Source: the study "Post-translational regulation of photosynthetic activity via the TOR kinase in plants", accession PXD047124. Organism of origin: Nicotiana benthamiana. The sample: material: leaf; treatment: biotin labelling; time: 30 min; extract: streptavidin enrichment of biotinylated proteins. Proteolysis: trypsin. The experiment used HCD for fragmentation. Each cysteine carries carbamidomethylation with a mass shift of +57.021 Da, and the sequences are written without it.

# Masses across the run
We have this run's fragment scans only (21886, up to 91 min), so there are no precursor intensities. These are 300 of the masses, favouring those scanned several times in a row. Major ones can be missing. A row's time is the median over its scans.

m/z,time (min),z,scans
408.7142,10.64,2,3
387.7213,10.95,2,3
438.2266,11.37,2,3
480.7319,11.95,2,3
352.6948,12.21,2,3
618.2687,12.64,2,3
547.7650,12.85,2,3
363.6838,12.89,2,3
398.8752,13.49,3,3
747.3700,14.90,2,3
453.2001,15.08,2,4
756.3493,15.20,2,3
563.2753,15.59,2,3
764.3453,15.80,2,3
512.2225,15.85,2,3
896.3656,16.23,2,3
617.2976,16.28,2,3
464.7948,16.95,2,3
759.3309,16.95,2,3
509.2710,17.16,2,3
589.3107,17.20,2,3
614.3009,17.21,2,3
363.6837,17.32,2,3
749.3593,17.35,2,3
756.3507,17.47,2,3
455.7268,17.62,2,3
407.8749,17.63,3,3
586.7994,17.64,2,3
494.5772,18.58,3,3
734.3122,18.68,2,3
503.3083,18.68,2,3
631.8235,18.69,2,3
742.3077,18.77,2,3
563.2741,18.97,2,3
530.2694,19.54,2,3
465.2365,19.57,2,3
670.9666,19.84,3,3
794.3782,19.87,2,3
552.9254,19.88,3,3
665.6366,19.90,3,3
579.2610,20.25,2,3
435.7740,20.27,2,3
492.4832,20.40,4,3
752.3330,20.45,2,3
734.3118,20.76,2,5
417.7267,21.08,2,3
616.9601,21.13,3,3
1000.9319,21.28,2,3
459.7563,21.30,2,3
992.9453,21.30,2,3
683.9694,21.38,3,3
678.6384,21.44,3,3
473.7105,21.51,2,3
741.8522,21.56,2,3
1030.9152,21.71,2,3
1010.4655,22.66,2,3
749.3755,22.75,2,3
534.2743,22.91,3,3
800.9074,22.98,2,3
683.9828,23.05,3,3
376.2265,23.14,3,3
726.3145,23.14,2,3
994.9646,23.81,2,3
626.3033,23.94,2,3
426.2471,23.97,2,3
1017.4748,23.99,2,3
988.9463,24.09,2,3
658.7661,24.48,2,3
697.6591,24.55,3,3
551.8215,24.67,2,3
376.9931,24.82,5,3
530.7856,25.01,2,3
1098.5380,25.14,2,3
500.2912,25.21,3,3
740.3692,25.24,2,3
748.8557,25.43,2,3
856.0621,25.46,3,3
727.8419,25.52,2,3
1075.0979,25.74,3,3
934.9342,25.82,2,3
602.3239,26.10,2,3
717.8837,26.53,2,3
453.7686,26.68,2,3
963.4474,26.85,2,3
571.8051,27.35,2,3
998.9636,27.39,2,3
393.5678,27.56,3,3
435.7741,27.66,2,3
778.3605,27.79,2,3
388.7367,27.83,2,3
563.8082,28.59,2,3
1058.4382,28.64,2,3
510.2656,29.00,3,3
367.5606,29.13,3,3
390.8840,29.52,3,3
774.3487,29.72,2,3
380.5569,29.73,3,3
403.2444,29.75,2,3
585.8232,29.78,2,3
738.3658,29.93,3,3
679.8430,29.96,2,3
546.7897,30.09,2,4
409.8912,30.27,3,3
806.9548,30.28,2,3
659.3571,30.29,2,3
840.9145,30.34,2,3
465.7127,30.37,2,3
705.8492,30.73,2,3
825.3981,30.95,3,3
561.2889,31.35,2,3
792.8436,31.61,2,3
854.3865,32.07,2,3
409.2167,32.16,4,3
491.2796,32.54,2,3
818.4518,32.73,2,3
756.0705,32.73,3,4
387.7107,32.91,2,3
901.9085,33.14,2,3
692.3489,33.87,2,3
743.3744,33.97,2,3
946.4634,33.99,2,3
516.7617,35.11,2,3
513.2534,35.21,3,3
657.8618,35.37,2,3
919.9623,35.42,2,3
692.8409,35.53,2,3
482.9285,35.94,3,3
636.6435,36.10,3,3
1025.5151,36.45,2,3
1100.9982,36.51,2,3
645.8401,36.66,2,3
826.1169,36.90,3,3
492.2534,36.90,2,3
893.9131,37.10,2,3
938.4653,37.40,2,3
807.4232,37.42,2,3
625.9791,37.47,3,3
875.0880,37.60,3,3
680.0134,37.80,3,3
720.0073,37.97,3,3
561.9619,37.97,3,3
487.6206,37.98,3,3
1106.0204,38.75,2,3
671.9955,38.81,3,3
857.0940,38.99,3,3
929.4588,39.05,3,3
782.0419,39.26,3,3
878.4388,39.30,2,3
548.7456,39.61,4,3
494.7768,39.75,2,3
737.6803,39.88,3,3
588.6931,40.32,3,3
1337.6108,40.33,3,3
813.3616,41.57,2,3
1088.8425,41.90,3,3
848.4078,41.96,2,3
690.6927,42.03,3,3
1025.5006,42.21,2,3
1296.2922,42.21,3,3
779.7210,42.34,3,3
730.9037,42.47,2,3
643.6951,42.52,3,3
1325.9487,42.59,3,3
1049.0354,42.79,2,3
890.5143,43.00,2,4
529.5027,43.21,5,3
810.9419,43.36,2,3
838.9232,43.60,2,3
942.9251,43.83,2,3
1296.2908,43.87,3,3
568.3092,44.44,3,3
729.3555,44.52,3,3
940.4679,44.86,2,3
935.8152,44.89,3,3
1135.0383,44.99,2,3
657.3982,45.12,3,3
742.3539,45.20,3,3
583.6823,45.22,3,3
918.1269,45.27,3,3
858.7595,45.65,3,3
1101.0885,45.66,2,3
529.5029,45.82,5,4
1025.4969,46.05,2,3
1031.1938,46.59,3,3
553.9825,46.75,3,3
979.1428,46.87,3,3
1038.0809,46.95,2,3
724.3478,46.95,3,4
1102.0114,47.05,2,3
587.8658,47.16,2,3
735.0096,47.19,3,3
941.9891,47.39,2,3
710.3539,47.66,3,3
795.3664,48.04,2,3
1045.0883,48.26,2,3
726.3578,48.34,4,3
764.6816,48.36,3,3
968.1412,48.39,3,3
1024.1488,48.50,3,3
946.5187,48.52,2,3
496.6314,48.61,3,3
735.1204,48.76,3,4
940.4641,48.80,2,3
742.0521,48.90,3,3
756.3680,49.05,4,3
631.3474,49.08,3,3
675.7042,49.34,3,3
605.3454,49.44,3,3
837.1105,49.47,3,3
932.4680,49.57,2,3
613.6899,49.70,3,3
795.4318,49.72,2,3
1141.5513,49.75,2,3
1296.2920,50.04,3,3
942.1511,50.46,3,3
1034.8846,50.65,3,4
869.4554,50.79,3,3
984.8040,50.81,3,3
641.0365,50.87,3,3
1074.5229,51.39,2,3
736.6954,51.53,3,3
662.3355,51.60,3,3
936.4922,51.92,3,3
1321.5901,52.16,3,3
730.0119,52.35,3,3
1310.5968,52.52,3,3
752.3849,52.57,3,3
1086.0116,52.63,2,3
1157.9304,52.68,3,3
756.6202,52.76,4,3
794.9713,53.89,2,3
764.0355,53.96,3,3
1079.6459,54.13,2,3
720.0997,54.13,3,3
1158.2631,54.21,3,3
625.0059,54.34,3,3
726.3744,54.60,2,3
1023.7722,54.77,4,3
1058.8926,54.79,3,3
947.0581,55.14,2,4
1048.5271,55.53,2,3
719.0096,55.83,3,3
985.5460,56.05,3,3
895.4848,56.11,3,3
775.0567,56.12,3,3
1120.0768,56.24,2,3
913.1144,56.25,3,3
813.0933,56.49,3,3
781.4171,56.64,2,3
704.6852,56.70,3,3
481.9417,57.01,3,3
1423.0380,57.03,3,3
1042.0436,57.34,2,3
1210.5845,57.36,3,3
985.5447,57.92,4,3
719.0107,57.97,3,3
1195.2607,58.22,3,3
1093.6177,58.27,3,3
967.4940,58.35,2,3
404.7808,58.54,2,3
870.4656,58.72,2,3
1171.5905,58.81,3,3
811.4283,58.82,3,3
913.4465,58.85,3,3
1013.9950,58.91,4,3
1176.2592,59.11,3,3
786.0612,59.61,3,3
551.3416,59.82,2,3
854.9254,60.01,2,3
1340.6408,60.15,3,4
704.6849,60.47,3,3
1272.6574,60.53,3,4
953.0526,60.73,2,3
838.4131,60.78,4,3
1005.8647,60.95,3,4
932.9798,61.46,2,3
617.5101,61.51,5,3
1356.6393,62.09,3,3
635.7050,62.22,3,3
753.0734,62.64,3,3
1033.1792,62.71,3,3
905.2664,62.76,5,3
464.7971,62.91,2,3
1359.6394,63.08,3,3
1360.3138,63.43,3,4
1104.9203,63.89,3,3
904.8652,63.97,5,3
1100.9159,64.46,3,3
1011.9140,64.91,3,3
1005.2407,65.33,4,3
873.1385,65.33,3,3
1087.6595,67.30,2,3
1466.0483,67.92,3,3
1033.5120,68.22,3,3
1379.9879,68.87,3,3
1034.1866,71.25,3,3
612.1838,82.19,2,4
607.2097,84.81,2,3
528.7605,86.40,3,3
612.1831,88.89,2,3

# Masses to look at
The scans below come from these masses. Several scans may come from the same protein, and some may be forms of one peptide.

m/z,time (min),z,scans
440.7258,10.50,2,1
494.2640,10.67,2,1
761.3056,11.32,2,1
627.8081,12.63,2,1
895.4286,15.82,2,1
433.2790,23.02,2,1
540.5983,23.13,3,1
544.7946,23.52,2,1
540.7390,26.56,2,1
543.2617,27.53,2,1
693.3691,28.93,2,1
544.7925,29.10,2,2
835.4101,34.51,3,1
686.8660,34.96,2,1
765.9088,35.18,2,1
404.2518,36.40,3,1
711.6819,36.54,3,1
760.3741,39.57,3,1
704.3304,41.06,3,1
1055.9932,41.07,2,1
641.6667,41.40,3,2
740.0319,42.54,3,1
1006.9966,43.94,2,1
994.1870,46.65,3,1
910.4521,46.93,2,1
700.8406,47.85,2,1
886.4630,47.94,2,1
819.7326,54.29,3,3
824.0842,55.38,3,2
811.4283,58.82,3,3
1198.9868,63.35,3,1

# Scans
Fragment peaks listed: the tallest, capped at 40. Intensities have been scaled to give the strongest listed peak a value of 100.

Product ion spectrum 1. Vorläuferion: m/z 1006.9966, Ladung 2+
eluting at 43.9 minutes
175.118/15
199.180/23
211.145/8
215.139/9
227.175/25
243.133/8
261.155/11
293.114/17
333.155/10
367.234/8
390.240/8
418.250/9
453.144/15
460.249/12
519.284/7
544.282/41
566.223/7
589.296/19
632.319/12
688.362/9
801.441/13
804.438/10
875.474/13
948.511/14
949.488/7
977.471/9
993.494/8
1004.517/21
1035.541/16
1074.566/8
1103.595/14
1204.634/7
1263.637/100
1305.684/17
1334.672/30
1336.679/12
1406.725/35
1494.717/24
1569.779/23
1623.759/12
Assigned peaks: 261.155 -> y3; 460.249 -> y5; 589.296 -> y6; 688.362 -> y7; 801.441 -> y8; 948.511 -> y9; 1035.541 -> y10; 1263.637 -> y12; 632.319 -> y12²⁺; 1334.672 -> y13; 1494.717 -> y14; 1623.759 -> y15; 227.175 -> b2; 390.240 -> b3; 519.284 -> b4; 199.180 -> a2; 293.114 -> internal YE; 453.144 -> internal YEC; 566.223 -> internal LYEC
Match: LLYECAPMSFLVEQAGGK, 65%; alternatively LLYECAPMSFIVEQAGGK, 30%
Mass alone cannot separate the I and L versions.

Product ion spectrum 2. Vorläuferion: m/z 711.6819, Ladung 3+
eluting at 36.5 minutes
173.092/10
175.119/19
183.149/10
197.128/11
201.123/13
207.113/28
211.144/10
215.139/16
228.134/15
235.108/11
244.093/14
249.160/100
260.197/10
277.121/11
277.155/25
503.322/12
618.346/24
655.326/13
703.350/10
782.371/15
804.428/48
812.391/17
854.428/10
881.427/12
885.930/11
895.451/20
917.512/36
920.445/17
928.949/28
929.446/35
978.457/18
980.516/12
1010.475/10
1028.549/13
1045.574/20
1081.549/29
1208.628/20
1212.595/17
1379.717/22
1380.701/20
Assigned peaks: 260.197 -> y2; 503.322 -> y4; 618.346 -> y5; 804.428 -> y6; 917.512 -> y7; 1045.574 -> y8; 1208.628 -> y9; 1379.717 -> y11; 928.949 -> y15²⁺; 1010.475 -> y16²⁺; 277.155 -> b2; 1028.549 -> y8-NH3; 920.445 -> y15-NH3²⁺; 249.160 -> a2; 207.113 -> internal SF-CO; 235.108 -> internal SF; 244.093 -> internal NE; 929.446 -> y15²⁺+i
Match: IYSFNEGNYQLWDDKLK, 99%

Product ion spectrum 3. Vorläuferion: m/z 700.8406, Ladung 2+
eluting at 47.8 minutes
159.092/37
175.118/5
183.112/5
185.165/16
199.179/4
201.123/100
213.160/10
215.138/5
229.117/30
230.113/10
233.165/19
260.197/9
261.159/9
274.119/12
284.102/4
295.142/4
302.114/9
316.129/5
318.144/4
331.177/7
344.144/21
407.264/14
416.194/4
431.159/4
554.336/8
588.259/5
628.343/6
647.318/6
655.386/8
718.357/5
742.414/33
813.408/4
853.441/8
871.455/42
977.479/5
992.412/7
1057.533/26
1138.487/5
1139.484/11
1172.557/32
Assigned peaks: 260.197 -> y2; 407.264 -> y3; 554.336 -> y4; 655.386 -> y5; 742.414 -> y6; 871.455 -> y7; 1057.533 -> y8; 1172.557 -> y9; 229.117 -> b2; 344.144 -> b3; 853.441 -> y7-H2O; 201.123 -> a2; 233.165 -> internal FL-CO; 261.159 -> internal FL; 274.119 -> internal DW-CO; 295.142 -> internal FF; 302.114 -> internal DW; 316.129 -> internal WE; 431.159 -> internal DWE; 159.092 -> immonium W
Match: DLDWESTFFLK, 99%

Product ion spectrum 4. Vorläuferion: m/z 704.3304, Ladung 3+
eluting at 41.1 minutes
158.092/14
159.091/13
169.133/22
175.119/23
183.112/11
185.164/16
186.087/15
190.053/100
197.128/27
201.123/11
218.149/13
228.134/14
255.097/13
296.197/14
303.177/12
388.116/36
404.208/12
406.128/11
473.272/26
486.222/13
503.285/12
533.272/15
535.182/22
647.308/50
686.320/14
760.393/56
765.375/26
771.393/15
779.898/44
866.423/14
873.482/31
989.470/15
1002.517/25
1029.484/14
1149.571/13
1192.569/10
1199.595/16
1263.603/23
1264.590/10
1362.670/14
Assigned peaks: 175.119 -> y1; 303.177 -> y2; 533.272 -> y4; 647.308 -> y5; 760.393 -> y6; 873.482 -> y7; 1002.517 -> y8; 1149.571 -> y9; 1263.603 -> y10; 1362.670 -> y11; 779.898 -> y13²⁺; 190.053 -> b1; 406.128 -> b3; 158.092 -> y1-NH3; 1199.595 -> y10-CH4SO; 771.393 -> y13-NH3²⁺; 255.097 -> b2-CH4SO; 388.116 -> b3-H2O; 535.182 -> b4-H2O; 169.133 -> internal PV-CO; 197.128 -> internal PV; 228.134 -> internal LN; 296.197 -> internal PVV; 686.320 -> internal PVVNM[Oxidation]E
Match: [Acetyl]-M[Oxidation]ESFPVVNM[Oxidation]ELLNTEQR, 99%

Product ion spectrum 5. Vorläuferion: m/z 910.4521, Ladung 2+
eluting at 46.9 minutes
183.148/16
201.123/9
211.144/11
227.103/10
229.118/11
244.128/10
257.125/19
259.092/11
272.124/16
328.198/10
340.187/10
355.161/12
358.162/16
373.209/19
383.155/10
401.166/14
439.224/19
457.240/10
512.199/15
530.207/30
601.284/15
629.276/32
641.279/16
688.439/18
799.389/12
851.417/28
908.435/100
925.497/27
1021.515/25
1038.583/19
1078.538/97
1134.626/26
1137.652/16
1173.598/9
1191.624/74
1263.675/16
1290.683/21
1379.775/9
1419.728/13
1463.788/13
Assigned peaks: 439.224 -> y3; 641.279 -> y5; 851.417 -> y7; 908.435 -> y8; 1021.515 -> y9; 1078.538 -> y10; 1191.624 -> y11; 1290.683 -> y12; 1419.728 -> y13; 272.124 -> b3; 401.166 -> b4; 530.207 -> b5; 629.276 -> b6; 799.389 -> b8; 1173.598 -> y11-H2O; 383.155 -> b4-H2O; 512.199 -> b5-H2O; 244.128 -> a3; 601.284 -> a6; 183.148 -> internal PL-CO; 201.123 -> internal LS; 211.144 -> internal PL; 229.118 -> internal VE; 259.092 -> internal EE; 358.162 -> internal VEE
Match: N[Deamidated]GVEEVLGLGPLSDYEK, 98%

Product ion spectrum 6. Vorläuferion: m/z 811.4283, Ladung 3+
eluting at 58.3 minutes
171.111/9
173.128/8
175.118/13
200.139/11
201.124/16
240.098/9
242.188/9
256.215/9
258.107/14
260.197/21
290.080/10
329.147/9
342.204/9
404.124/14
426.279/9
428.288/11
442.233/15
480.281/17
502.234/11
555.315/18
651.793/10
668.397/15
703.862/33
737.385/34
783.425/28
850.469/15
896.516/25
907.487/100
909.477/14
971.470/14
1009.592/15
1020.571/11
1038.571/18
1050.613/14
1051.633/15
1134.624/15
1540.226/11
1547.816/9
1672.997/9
Assigned peaks: 260.197 -> y2; 480.281 -> y4; 737.385 -> y6; 850.469 -> y7; 907.487 -> y8; 1020.571 -> y9; 1134.624 -> y10; 442.233 -> b4; 555.315 -> b5; 668.397 -> b6; 783.425 -> b7; 896.516 -> b8; 1009.592 -> b9; 242.188 -> y2-H2O; 171.111 -> internal LG; 240.098 -> internal EQ-H2O; 258.107 -> internal EQ; 290.080 -> internal CE; 329.147 -> internal AEQ; 342.204 -> internal LLD; 404.124 -> internal CEN; 502.234 -> internal DLLC
Match: LAEQLLDLLCENLGLEQGYLK, 99%

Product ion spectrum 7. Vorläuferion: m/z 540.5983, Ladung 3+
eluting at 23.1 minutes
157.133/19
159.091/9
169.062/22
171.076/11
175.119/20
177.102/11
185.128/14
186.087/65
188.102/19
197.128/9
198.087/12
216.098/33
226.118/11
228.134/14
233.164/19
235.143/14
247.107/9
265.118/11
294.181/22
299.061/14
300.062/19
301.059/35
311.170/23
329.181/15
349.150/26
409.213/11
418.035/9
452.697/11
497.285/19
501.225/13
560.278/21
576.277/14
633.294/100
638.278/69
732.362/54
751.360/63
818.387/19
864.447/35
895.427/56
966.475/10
Assigned peaks: 175.119 -> y1; 452.697 -> y8²⁺; 501.225 -> y9²⁺; 185.128 -> b2; 157.133 -> a2
Match: ALAIYSPHEGGYEGR, 90%

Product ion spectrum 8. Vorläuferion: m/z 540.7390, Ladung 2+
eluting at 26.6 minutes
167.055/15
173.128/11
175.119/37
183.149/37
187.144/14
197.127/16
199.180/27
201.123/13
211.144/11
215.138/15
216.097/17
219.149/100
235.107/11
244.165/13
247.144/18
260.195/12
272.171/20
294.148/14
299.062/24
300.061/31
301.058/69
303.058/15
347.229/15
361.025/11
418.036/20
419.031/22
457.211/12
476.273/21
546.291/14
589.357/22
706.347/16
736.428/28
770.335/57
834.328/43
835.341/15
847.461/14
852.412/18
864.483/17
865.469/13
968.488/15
Assigned peaks: 294.148 -> y2; 457.211 -> y3; 834.328 -> y6; 247.144 -> b2; 770.335 -> y6-CH4SO; 219.149 -> a2
Match: FVFDDYM[Oxidation]K, 90%

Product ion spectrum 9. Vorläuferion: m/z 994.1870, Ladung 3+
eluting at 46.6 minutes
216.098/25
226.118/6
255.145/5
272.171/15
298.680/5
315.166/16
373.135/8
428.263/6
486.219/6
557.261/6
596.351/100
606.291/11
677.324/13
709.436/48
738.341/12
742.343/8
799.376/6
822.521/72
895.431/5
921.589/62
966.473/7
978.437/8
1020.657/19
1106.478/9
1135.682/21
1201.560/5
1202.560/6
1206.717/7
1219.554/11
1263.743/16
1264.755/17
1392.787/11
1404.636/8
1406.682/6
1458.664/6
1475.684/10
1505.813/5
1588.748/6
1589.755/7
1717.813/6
Assigned peaks: 272.171 -> y2; 428.263 -> y4; 596.351 -> y6; 298.680 -> y6²⁺; 709.436 -> y7; 822.521 -> y8; 921.589 -> y9; 1020.657 -> y10; 1135.682 -> y11; 216.098 -> b2; 315.166 -> b3; 255.145 -> y2-NH3; 226.118 -> internal PAG; 373.135 -> internal EDQ; 486.219 -> internal EDQL
Match: SQVAGFAGEDQLGQALEGSDVVIIPAGVPR, 90%

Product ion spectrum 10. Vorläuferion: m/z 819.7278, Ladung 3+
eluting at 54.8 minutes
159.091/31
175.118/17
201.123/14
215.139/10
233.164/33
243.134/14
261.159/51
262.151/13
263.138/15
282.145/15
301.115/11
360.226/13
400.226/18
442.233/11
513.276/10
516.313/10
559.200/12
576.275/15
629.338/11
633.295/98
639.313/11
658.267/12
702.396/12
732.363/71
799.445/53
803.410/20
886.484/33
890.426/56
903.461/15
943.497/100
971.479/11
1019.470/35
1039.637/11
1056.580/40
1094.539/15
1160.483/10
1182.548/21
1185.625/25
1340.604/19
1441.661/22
Assigned peaks: 175.118 -> y1; 516.313 -> y4; 702.396 -> y5; 799.445 -> y6; 400.226 -> y6²⁺; 886.484 -> y7; 943.497 -> y8; 1056.580 -> y9; 1185.625 -> y10; 301.115 -> b3; 559.200 -> b5; 658.267 -> b6; 159.091 -> immonium W
Match: DGQEEVAEDWLELGSPWEIVR, 99%

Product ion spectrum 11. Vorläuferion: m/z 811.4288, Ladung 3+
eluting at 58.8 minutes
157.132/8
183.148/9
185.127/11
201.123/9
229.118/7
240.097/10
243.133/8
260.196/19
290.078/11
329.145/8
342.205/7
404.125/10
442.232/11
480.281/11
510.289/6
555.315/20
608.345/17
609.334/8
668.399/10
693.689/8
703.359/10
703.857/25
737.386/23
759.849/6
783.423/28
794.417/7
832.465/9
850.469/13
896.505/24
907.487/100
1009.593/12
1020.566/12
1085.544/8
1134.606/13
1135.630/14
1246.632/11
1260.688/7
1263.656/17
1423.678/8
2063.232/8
Same precursor as scan 6. The peaks in common include that scan's b9, y2, y4, y6, y7, y8, y9 and y10.
Assigned peaks: 260.196 -> y2; 480.281 -> y4; 608.345 -> y5; 737.386 -> y6; 850.469 -> y7; 907.487 -> y8; 1020.566 -> y9; 1134.606 -> y10; 1263.656 -> y11; 1423.678 -> y12; 185.127 -> b2; 442.232 -> b4; 555.315 -> b5; 668.399 -> b6; 783.423 -> b7; 896.505 -> b8; 1009.593 -> b9; 832.465 -> y7-H2O; 1246.632 -> y11-NH3; 157.132 -> a2; 201.123 -> internal LD-CO; 229.118 -> internal LD; 243.133 -> internal LE; 290.078 -> internal CE; 329.145 -> internal AEQ; 342.205 -> internal LLD; 404.125 -> internal CEN
Match: LAEQLLDLLCENLGLEQGYLK, 99%

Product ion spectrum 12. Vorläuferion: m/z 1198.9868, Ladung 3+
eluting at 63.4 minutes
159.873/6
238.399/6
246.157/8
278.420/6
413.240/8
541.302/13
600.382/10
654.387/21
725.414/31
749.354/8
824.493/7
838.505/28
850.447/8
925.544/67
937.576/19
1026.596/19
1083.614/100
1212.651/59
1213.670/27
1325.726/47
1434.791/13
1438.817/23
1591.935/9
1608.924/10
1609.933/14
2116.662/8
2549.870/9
Assigned peaks: 246.157 -> y2; 600.382 -> y6; 925.544 -> y9; 1026.596 -> y10; 1083.614 -> y11; 1212.651 -> y12; 1325.726 -> y13; 1438.817 -> y14; 1608.924 -> y16; 541.302 -> b5; 654.387 -> b6; 725.414 -> b7; 838.505 -> b8; 937.576 -> b9; 1591.935 -> y16-NH3; 413.240 -> internal DIAI; 1609.933 -> y16+i
Match: ALLQDIAIVTGAEYQATDLGLLIEGTPVEALGIAR, 90%

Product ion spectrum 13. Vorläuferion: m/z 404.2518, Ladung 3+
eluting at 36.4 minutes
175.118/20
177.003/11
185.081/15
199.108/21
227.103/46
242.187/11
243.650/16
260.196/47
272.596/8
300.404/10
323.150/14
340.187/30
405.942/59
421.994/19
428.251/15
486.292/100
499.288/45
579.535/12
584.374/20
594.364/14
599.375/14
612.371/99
Assigned peaks: 260.196 -> y2; 486.292 -> y4; 243.650 -> y4²⁺; 599.375 -> y5; 428.251 -> b4; 499.288 -> b5; 612.371 -> b6; 242.187 -> y2-H2O; 594.364 -> b6-H2O; 584.374 -> a6; 199.108 -> internal PE-CO; 227.103 -> internal PE; 340.187 -> internal LPE
Match: KGLEALLPELK, 99%

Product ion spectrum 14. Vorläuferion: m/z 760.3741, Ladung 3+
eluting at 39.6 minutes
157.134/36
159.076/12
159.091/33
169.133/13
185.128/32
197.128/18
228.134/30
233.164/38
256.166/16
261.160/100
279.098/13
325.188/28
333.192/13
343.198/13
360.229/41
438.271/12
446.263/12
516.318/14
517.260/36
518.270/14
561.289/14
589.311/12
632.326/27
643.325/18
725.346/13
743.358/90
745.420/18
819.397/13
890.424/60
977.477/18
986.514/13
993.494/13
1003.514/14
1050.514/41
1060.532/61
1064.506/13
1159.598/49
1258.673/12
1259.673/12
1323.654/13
Assigned peaks: 446.263 -> y4; 561.289 -> y5; 632.326 -> y6; 993.494 -> y9; 1050.514 -> y10; 185.128 -> b2; 256.166 -> b3; 343.198 -> b4; 986.514 -> y10-CH4SO; 325.188 -> b4-H2O; 438.271 -> b5-H2O; 157.134 -> a2
Match: AIASISAGNDESIGTM[Oxidation]IADAIDK, 90%

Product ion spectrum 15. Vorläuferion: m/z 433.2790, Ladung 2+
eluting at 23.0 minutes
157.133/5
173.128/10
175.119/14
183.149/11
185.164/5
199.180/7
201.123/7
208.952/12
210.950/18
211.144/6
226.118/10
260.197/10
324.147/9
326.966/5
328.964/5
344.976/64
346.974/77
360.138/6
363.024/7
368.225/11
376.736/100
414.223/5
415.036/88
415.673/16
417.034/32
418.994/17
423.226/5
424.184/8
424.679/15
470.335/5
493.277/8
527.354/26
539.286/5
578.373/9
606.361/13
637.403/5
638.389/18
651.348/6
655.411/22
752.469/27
Assigned peaks: 260.197 -> y2; 470.335 -> y4; 527.354 -> y5; 655.411 -> y6; 752.469 -> y7; 376.736 -> y7²⁺; 211.144 -> b2; 493.277 -> b5; 606.361 -> b6; 638.389 -> y6-NH3; 368.225 -> y7-NH3²⁺; 183.149 -> a2
Match: LPQGPLLK, 99%

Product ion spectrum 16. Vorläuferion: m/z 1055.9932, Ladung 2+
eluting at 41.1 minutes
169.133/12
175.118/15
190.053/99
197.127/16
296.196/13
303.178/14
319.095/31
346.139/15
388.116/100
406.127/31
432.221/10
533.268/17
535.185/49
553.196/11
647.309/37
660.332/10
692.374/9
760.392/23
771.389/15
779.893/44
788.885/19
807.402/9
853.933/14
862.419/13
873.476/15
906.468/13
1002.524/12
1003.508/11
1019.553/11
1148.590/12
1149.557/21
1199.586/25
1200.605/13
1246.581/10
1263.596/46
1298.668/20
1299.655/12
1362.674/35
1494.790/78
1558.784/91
Same neutral mass as scan 4, in a different charge state and at about the same time. Recurring here: scan 4's y5, y6, y7, y8, y9, y10, y11 and y13²⁺.
Assigned peaks: 175.118 -> y1; 303.178 -> y2; 432.221 -> y3; 533.268 -> y4; 647.309 -> y5; 760.392 -> y6; 873.476 -> y7; 1002.524 -> y8; 1149.557 -> y9; 1263.596 -> y10; 1362.674 -> y11; 1558.784 -> y13; 779.893 -> y13²⁺; 190.053 -> b1; 319.095 -> b2; 406.127 -> b3; 553.196 -> b4; 1246.581 -> y10-NH3; 1298.668 -> y11-CH4SO; 1494.790 -> y13-CH4SO; 771.389 -> y13-NH3²⁺; 388.116 -> b3-H2O; 535.185 -> b4-H2O; 169.133 -> internal PV-CO; 197.127 -> internal PV; 296.196 -> internal PVV
Match: [Acetyl]-M[Oxidation]ESFPVVNM[Oxidation]ELLNTEQR, 99%

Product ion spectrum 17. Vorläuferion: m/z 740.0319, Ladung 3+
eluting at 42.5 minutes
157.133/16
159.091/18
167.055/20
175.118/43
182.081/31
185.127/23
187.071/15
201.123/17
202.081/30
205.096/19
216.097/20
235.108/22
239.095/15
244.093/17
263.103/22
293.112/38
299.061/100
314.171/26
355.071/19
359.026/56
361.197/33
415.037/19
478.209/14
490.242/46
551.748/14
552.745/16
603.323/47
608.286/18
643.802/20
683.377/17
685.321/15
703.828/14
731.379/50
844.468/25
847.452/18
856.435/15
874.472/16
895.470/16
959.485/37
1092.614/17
Assigned peaks: 175.118 -> y1; 361.197 -> y2; 490.242 -> y3; 603.323 -> y4; 731.379 -> y5; 844.468 -> y6; 959.485 -> y7; 185.127 -> b2; 314.171 -> b3; 683.377 -> b6; 157.133 -> a2; 159.091 -> immonium W
Match: LAELQQFADNEN[Deamidated]LQIEWR, 95%

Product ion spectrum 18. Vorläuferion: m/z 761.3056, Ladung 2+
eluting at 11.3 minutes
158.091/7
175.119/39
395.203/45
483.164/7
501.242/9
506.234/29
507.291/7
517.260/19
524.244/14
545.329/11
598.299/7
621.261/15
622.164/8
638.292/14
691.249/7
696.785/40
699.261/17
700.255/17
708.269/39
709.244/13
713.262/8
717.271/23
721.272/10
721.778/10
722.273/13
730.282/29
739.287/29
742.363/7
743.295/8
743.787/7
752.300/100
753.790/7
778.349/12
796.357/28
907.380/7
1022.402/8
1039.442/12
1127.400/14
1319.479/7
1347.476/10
Assigned peaks: 175.119 -> y1; 395.203 -> y3; 524.244 -> y4; 638.292 -> y5; 796.357 -> y7; 1039.442 -> y9; 483.164 -> b4; 1127.400 -> b10; 1347.476 -> b12; 158.091 -> y1-NH3; 506.234 -> y4-H2O; 621.261 -> y5-NH3; 778.349 -> y7-H2O; 907.380 -> y8-H2O; 1022.402 -> y9-NH3; 752.300 -> p-H2O²⁺
Match: ETTENESANEGYR with a sodium ion in place of a proton (+21.982 Da); the site is not settled, 90%

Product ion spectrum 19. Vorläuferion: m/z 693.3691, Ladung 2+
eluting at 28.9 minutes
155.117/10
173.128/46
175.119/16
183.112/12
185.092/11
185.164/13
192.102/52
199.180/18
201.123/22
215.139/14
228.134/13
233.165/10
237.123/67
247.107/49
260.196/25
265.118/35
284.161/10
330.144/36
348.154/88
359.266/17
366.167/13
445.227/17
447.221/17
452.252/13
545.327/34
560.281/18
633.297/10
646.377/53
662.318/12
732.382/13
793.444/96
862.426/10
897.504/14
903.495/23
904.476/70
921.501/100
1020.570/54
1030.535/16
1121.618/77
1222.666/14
Assigned peaks: 260.196 -> y2; 359.266 -> y3; 545.327 -> y5; 646.377 -> y6; 793.444 -> y7; 921.501 -> y8; 1020.570 -> y9; 1121.618 -> y10; 1222.666 -> y11; 265.118 -> b2; 366.167 -> b3; 903.495 -> y8-H2O; 904.476 -> y8-NH3; 452.252 -> y8-H2O²⁺; 247.107 -> b2-H2O; 348.154 -> b3-H2O; 447.221 -> b4-H2O; 237.123 -> a2; 173.128 -> internal TV-CO; 183.112 -> internal TV-H2O; 201.123 -> internal TV; 228.134 -> internal VQ
Match: YTTVQFTGEVLK, 99%

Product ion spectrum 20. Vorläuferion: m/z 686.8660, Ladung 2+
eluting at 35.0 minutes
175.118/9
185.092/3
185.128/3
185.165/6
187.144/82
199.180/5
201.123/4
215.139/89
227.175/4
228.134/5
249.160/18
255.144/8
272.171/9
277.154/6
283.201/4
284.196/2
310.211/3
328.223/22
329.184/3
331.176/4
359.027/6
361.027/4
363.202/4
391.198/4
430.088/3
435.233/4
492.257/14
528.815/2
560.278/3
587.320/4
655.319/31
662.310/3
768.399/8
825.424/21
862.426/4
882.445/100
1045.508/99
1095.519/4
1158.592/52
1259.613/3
Assigned peaks: 175.118 -> y1; 272.171 -> y2; 435.233 -> y3; 492.257 -> y4; 655.319 -> y5; 768.399 -> y6; 825.424 -> y7; 882.445 -> y8; 1045.508 -> y9; 1158.592 -> y10; 215.139 -> b2; 328.223 -> b3; 255.144 -> y2-NH3; 310.211 -> b3-H2O; 587.320 -> b6-H2O; 187.144 -> a2; 199.180 -> internal LL-CO; 227.175 -> internal LL; 228.134 -> internal GGI; 249.160 -> internal LY-CO; 277.154 -> internal LY; 391.198 -> internal LYGG
Match: TLLYGGIYGYPR, 99%

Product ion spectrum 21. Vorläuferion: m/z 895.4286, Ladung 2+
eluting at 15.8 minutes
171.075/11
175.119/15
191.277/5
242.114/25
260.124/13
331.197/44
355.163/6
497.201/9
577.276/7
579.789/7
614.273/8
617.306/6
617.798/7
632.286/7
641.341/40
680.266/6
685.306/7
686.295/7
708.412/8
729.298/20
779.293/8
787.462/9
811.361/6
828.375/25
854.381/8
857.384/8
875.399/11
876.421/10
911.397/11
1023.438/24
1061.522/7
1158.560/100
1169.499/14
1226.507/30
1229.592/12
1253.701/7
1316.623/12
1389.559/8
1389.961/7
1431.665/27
Assigned peaks: 331.197 -> y3; 876.421 -> y8; 1061.522 -> y10; 1158.560 -> y11; 579.789 -> y11²⁺; 1229.592 -> y12; 1316.623 -> y13; 1431.665 -> y14; 260.124 -> b3; 632.286 -> b7; 171.075 -> b2-H2O; 242.114 -> b3-H2O; 614.273 -> b7-H2O
Match: STAVDSAPGQSTEEVPSK, 90%

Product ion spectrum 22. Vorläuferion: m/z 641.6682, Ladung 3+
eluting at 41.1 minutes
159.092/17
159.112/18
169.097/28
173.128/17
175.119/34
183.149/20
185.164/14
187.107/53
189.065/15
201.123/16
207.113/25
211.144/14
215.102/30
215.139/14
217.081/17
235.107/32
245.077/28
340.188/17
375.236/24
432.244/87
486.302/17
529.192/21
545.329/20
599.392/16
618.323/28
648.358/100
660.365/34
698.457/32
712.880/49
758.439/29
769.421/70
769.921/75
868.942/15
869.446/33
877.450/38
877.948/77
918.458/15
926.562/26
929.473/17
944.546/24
Assigned peaks: no ion series assigned
Match: not identified

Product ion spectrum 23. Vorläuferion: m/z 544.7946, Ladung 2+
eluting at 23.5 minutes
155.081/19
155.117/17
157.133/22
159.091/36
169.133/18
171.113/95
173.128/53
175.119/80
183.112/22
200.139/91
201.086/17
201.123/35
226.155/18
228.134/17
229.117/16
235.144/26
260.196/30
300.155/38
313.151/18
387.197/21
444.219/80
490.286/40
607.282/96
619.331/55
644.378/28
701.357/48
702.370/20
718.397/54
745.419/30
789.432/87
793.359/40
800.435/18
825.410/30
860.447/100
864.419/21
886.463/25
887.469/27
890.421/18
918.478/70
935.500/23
Assigned peaks: 260.196 -> y2; 490.286 -> y4; 619.331 -> y5; 718.397 -> y6; 789.432 -> y7; 918.478 -> y8; 171.113 -> b2; 300.155 -> b3
Match: GLEAVETEIK, 99%

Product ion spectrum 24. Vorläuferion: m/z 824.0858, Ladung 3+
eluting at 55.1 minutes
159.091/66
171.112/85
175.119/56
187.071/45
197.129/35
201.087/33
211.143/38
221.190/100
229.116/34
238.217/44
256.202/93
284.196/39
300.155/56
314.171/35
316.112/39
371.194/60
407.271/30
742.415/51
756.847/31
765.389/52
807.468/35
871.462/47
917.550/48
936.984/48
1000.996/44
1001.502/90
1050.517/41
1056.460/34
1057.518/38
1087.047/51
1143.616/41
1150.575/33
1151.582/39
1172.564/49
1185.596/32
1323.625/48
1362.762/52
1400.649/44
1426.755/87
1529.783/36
Against scan 3, the neutral mass is about 1069.57 Da heavier. The peaks in common include that scan's y3, y6, y7, y8 and y9.
Assigned peaks: 407.271 -> y3; 742.415 -> y6; 871.462 -> y7; 1057.518 -> y8; 1172.564 -> y9; 1400.649 -> y11; 1000.996 -> y16²⁺; 1050.517 -> y17²⁺; 1150.575 -> y19²⁺; 171.112 -> b2; 300.155 -> b3; 371.194 -> b4; 1185.596 -> b11; 314.171 -> internal LEA; 159.091 -> immonium W; 1001.502 -> y16²⁺+i
Match: GLEAVETEIKDLDWESTFFLK, 99%

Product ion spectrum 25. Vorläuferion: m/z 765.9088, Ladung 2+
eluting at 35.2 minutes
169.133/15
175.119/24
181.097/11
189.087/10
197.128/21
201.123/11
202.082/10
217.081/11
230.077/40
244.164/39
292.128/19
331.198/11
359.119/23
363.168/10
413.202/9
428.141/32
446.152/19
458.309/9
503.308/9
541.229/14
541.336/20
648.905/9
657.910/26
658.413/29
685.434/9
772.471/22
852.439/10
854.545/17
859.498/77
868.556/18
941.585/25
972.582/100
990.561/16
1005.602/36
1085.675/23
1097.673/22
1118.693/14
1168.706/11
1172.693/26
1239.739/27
Assigned peaks: 175.119 -> y1; 458.309 -> y4; 685.434 -> y6; 772.471 -> y7; 859.498 -> y8; 972.582 -> y9; 1085.675 -> y10; 1172.693 -> y11; 230.077 -> b2; 359.119 -> b3; 446.152 -> b4; 428.141 -> b4-H2O; 541.229 -> b5-H2O; 202.082 -> a2; 201.123 -> internal SI
Match: NDESILSSNLALVR, 99%
Likely co-fragmented peptide: SEPVIHTLLPLSPK [z=2] - 217.081 -> b2; 244.164 -> y2; 331.198 -> y3; 413.202 -> b4; 541.336 -> y5; 990.561 -> b9; 1005.602 -> y9; 1118.693 -> y10

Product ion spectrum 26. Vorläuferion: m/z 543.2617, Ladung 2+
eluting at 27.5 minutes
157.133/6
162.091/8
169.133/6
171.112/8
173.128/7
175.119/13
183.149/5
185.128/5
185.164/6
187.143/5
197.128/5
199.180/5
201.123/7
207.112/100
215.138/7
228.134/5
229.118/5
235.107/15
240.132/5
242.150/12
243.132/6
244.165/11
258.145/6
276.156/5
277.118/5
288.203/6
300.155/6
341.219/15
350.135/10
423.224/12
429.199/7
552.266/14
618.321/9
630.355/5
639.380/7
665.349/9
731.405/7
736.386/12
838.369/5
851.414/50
Assigned peaks: 276.156 -> y2; 423.224 -> y3; 552.266 -> y4; 665.349 -> y5; 736.386 -> y6; 851.414 -> y7; 235.107 -> b2; 350.135 -> b3; 258.145 -> y2-H2O; 207.112 -> a2; 157.133 -> internal AI-CO; 185.128 -> internal AI; 215.138 -> internal IE-CO; 243.132 -> internal IE; 277.118 -> internal EF; 300.155 -> internal DAI; 429.199 -> internal DAIE
Match: SFDAIEFEK, 99%

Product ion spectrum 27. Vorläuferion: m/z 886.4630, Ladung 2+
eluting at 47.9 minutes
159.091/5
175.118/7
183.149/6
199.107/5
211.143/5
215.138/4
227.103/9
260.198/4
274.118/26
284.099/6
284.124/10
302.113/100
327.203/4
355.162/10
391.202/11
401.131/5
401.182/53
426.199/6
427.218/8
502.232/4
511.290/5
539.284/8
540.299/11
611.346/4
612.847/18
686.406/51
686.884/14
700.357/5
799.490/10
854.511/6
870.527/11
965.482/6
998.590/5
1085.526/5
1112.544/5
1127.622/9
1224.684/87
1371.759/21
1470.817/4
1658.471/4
Assigned peaks: 260.198 -> y2; 686.406 -> y6; 799.490 -> y7; 870.527 -> y8; 998.590 -> y9; 1127.622 -> y10; 1224.684 -> y11; 612.847 -> y11²⁺; 1371.759 -> y12; 1470.817 -> y13; 302.113 -> b2; 401.182 -> b3; 284.099 -> b2-H2O; 274.118 -> a2; 183.149 -> internal LP-CO; 199.107 -> internal PT; 211.143 -> internal LP; 227.103 -> internal PE; 355.162 -> internal PEQ; 426.199 -> internal PEQA; 427.218 -> internal LPTD; 502.232 -> internal FPEQ; 539.284 -> internal PEQAL; 540.299 -> internal PTDLI; 159.091 -> immonium W
Match: DWVFPEQALPTDLIK, 99%

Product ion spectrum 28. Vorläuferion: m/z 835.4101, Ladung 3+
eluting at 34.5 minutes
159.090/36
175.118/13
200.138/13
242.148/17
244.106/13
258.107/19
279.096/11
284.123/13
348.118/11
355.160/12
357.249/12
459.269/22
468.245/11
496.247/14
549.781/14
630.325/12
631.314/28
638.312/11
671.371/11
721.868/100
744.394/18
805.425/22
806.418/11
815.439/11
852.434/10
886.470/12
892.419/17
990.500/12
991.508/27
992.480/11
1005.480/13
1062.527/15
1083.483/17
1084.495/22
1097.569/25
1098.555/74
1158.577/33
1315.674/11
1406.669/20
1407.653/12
Assigned peaks: 175.118 -> y1; 459.269 -> y5; 631.314 -> y7; 744.394 -> y8; 815.439 -> y9; 886.470 -> y10; 1098.555 -> y12; 549.781 -> y12²⁺; 892.419 -> b8; 991.508 -> b9; 496.247 -> b9²⁺; 1062.527 -> b10; 1406.669 -> b13; 200.138 -> a2; 242.148 -> internal ALG; 258.107 -> internal DAA; 284.123 -> internal PDA; 355.160 -> internal QEP; 468.245 -> internal PDAAL
Match: NLGHNLENVASQEPDAALGN[Deamidated]GGLGR, 90%

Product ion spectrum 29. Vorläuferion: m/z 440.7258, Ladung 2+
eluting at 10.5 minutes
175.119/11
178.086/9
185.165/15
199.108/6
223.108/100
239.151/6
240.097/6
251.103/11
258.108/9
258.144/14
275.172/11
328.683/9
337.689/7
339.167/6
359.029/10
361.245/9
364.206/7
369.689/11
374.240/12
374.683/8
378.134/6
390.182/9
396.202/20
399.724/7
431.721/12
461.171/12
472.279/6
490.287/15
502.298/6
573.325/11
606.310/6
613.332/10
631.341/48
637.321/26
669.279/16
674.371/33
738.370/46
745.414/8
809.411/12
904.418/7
Assigned peaks: 361.245 -> y3; 490.287 -> y4; 637.321 -> y5; 738.370 -> y6; 369.689 -> y6²⁺; 809.411 -> y7; 472.279 -> y4-H2O; 573.325 -> y5-CH4SO; 674.371 -> y6-CH4SO; 337.689 -> y6-CH4SO²⁺; 745.414 -> y7-CH4SO; 396.202 -> y7-H2O²⁺; 431.721 -> p-H2O²⁺; 378.134 -> internal TM[Oxidation]E
Match: AATM[Oxidation]ETIK, 99%

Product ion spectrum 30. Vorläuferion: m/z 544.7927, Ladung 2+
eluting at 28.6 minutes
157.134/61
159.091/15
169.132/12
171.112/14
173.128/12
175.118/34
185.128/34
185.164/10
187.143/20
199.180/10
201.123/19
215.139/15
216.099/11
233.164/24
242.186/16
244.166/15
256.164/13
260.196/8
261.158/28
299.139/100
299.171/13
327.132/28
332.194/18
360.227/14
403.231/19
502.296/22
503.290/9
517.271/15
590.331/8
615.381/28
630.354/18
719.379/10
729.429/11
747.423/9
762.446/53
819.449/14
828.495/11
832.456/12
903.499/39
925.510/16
Assigned peaks: 332.194 -> y3; 403.231 -> y4; 502.296 -> y5; 615.381 -> y6; 762.446 -> y7; 925.510 -> y8; 327.132 -> b2; 201.123 -> y2-NH3; 299.139 -> a2; 360.227 -> internal FLV
Match: YYFLVANAK, 99%

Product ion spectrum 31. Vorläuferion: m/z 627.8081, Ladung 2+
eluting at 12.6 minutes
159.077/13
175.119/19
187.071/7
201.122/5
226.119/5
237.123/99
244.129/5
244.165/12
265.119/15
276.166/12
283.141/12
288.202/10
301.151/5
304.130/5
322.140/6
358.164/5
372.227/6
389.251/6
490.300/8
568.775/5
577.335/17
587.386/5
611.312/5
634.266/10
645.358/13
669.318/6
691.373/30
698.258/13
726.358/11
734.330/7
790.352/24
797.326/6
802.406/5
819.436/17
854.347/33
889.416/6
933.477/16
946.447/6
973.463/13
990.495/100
Assigned peaks: 175.119 -> y1; 276.166 -> y2; 389.251 -> y3; 490.300 -> y4; 577.335 -> y5; 691.373 -> y6; 819.436 -> y7; 933.477 -> y8; 990.495 -> y9; 265.119 -> b2; 322.140 -> b3; 372.227 -> y3-NH3; 802.406 -> y7-NH3; 973.463 -> y9-NH3; 568.775 -> y10-NH3²⁺; 304.130 -> b3-H2O; 237.123 -> a2
Match: TYGNQNSTITR, 99%
Likely co-fragmented peptide: AATGVGVM[Oxidation]M[Oxidation]NDR [z=2] - 244.129 -> b3; 301.151 -> b4; 698.258 -> y5; 797.326 -> y6; 854.347 -> y7

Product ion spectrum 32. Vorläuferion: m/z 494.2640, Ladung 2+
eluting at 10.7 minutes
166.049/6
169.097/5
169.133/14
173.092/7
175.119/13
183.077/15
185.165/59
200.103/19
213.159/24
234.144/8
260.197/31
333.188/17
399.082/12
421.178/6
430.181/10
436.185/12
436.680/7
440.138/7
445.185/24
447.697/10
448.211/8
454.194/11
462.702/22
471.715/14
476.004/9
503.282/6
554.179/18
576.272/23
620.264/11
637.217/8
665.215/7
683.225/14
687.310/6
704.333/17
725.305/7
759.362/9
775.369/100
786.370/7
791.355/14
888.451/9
Assigned peaks: 175.119 -> y1; 333.188 -> y3; 448.211 -> y4; 576.272 -> y5; 704.333 -> y6; 775.369 -> y7; 888.451 -> y8; 213.159 -> b2; 687.310 -> y6-NH3; 185.165 -> a2; 200.103 -> internal AQ
Match: VIAQQDGTR, 99%

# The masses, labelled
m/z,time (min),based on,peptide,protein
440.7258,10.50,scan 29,AATM[Oxidation]ETIK,a variant or close relative of NbACO2a
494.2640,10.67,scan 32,VIAQQDGTR,a variant or close relative of NbACO2a
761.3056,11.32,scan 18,ETTENESANEGYR + a sodium ion in place of a proton (+21.982 Da) (site open),psbA
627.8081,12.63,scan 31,TYGNQNSTITR,9-lox
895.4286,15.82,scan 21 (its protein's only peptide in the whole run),STAVDSAPGQSTEEVPSK,"Phosphatidylinositol 3,4,5-trisphosphate 3-phosphatase and dual-specificity protein phosphatase PTEN-like (A0A1U7UMI0) (rests on one peptide)"
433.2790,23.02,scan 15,LPQGPLLK,9-lox
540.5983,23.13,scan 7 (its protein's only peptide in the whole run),ALAIYSPHEGGYEGR,Uncharacterized protein LOC104223835 (A0A1U7W4V1) (rests on one peptide)
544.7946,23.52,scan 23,GLEAVETEIK,NbACO2a
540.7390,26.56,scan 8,FVFDDYM[Oxidation]K,a variant or close relative of NbACO2a
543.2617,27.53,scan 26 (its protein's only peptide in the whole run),SFDAIEFEK,"Gamma carbonic anhydrase 1, mitochondrial-like (A0A1U7WF32) (rests on one peptide)"
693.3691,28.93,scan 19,YTTVQFTGEVLK,Vacuolar proton pump subunit B (A0A1S4B8V7)
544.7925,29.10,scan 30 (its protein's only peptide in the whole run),YYFLVANAK,Uncharacterized protein LOC104218083 (A0A1U7VWJ6) (rests on one peptide)
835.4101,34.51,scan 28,NLGHNLENVASQEPDAALGN[Deamidated]GGLGR,"Alpha-1,4 glucan phosphorylase (A0A1S4C3K0)"
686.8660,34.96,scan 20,TLLYGGIYGYPR,fructose-bisphosphatase (A0A1U7WV18)
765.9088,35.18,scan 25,NDESILSSNLALVR,"Uncharacterized methyltransferase At2g41040, chloroplastic-like (A0A1U7YSA3)"
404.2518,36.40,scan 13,KGLEALLPELK,Malate dehydrogenase (A0A1U7YI28)
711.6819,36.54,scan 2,IYSFNEGNYQLWDDKLK,fructose-bisphosphatase (A0A1U7WV18)
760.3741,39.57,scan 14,AIASISAGNDESIGTM[Oxidation]IADAIDK,RuBisCO large subunit-binding protein subunit alpha (A0A1U7YDA0)
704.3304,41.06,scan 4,[Acetyl]-M[Oxidation]ESFPVVNM[Oxidation]ELLNTEQR,NbACO2a
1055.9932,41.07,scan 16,[Acetyl]-M[Oxidation]ESFPVVNM[Oxidation]ELLNTEQR,NbACO2a
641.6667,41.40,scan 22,no label,-
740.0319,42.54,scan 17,LAELQQFADNEN[Deamidated]LQIEWR,"Alpha-1,4 glucan phosphorylase (A0A1S4C3K0)"
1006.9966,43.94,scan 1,LLYECAPMSFLVEQAGGK (I or L uncertain),fructose-bisphosphatase (A0A1U7WV18)
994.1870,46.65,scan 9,SQVAGFAGEDQLGQALEGSDVVIIPAGVPR,Malate dehydrogenase (A0A1U7YI28)
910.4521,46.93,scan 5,N[Deamidated]GVEEVLGLGPLSDYEK,Malate dehydrogenase (A0A1U7YI28)
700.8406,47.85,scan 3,DLDWESTFFLK,NbACO2a
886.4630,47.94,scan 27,DWVFPEQALPTDLIK,9-lox
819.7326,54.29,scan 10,DGQEEVAEDWLELGSPWEIVR,"Alpha-1,4 glucan phosphorylase (A0A1S4C3K0)"
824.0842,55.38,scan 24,GLEAVETEIKDLDWESTFFLK,NbACO2a
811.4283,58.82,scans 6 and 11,LAEQLLDLLCENLGLEQGYLK,NbACO2a
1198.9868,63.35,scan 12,ALLQDIAIVTGAEYQATDLGLLIEGTPVEALGIAR,RuBisCO large subunit-binding protein subunit alpha (A0A1U7YDA0)

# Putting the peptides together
- Scans 1, 2 and 20: 3 peptides of fructose-bisphosphatase (LOC104232283, A0A1U7WV18, Nicotiana sylvestris). These scans cover residues 286-302, 333-344 and 355-372 of its 410 residues.
- Scans 3, 4, 6, 8, 11, 16, 23, 24, 29 and 32: 8 peptides of aminocyclopropanecarboxylate oxidase (NbACO2a, A0A0F7QZM4, Nicotiana benthamiana) or of its close relatives.
- Scans 5, 9 and 13: 3 peptides of Malate dehydrogenase (LOC104249082, A0A1U7YI28, Nicotiana sylvestris). These scans cover residues 84-113 and 306-333 of its 346 residues.
- Scans 10, 17 and 28: 3 peptides of Alpha-1,4 glucan phosphorylase (LOC107814807, A0A1S4C3K0, Nicotiana tabacum). These scans cover residues 209-233, 268-288 and 691-708 of its 1011 residues.
- Scans 12 and 14: 2 peptides of RuBisCO large subunit-binding protein subunit alpha (LOC104245920, A0A1U7YDA0, Nicotiana sylvestris). These scans cover residues 193-215 and 334-368 of its 589 residues.
- Scans 15, 27 and 31: 3 peptides of Lipoxygenase (9-lox, R4S2V6, Nicotiana benthamiana). These scans cover residues 317-324, 397-407 and 597-611 of its 862 residues.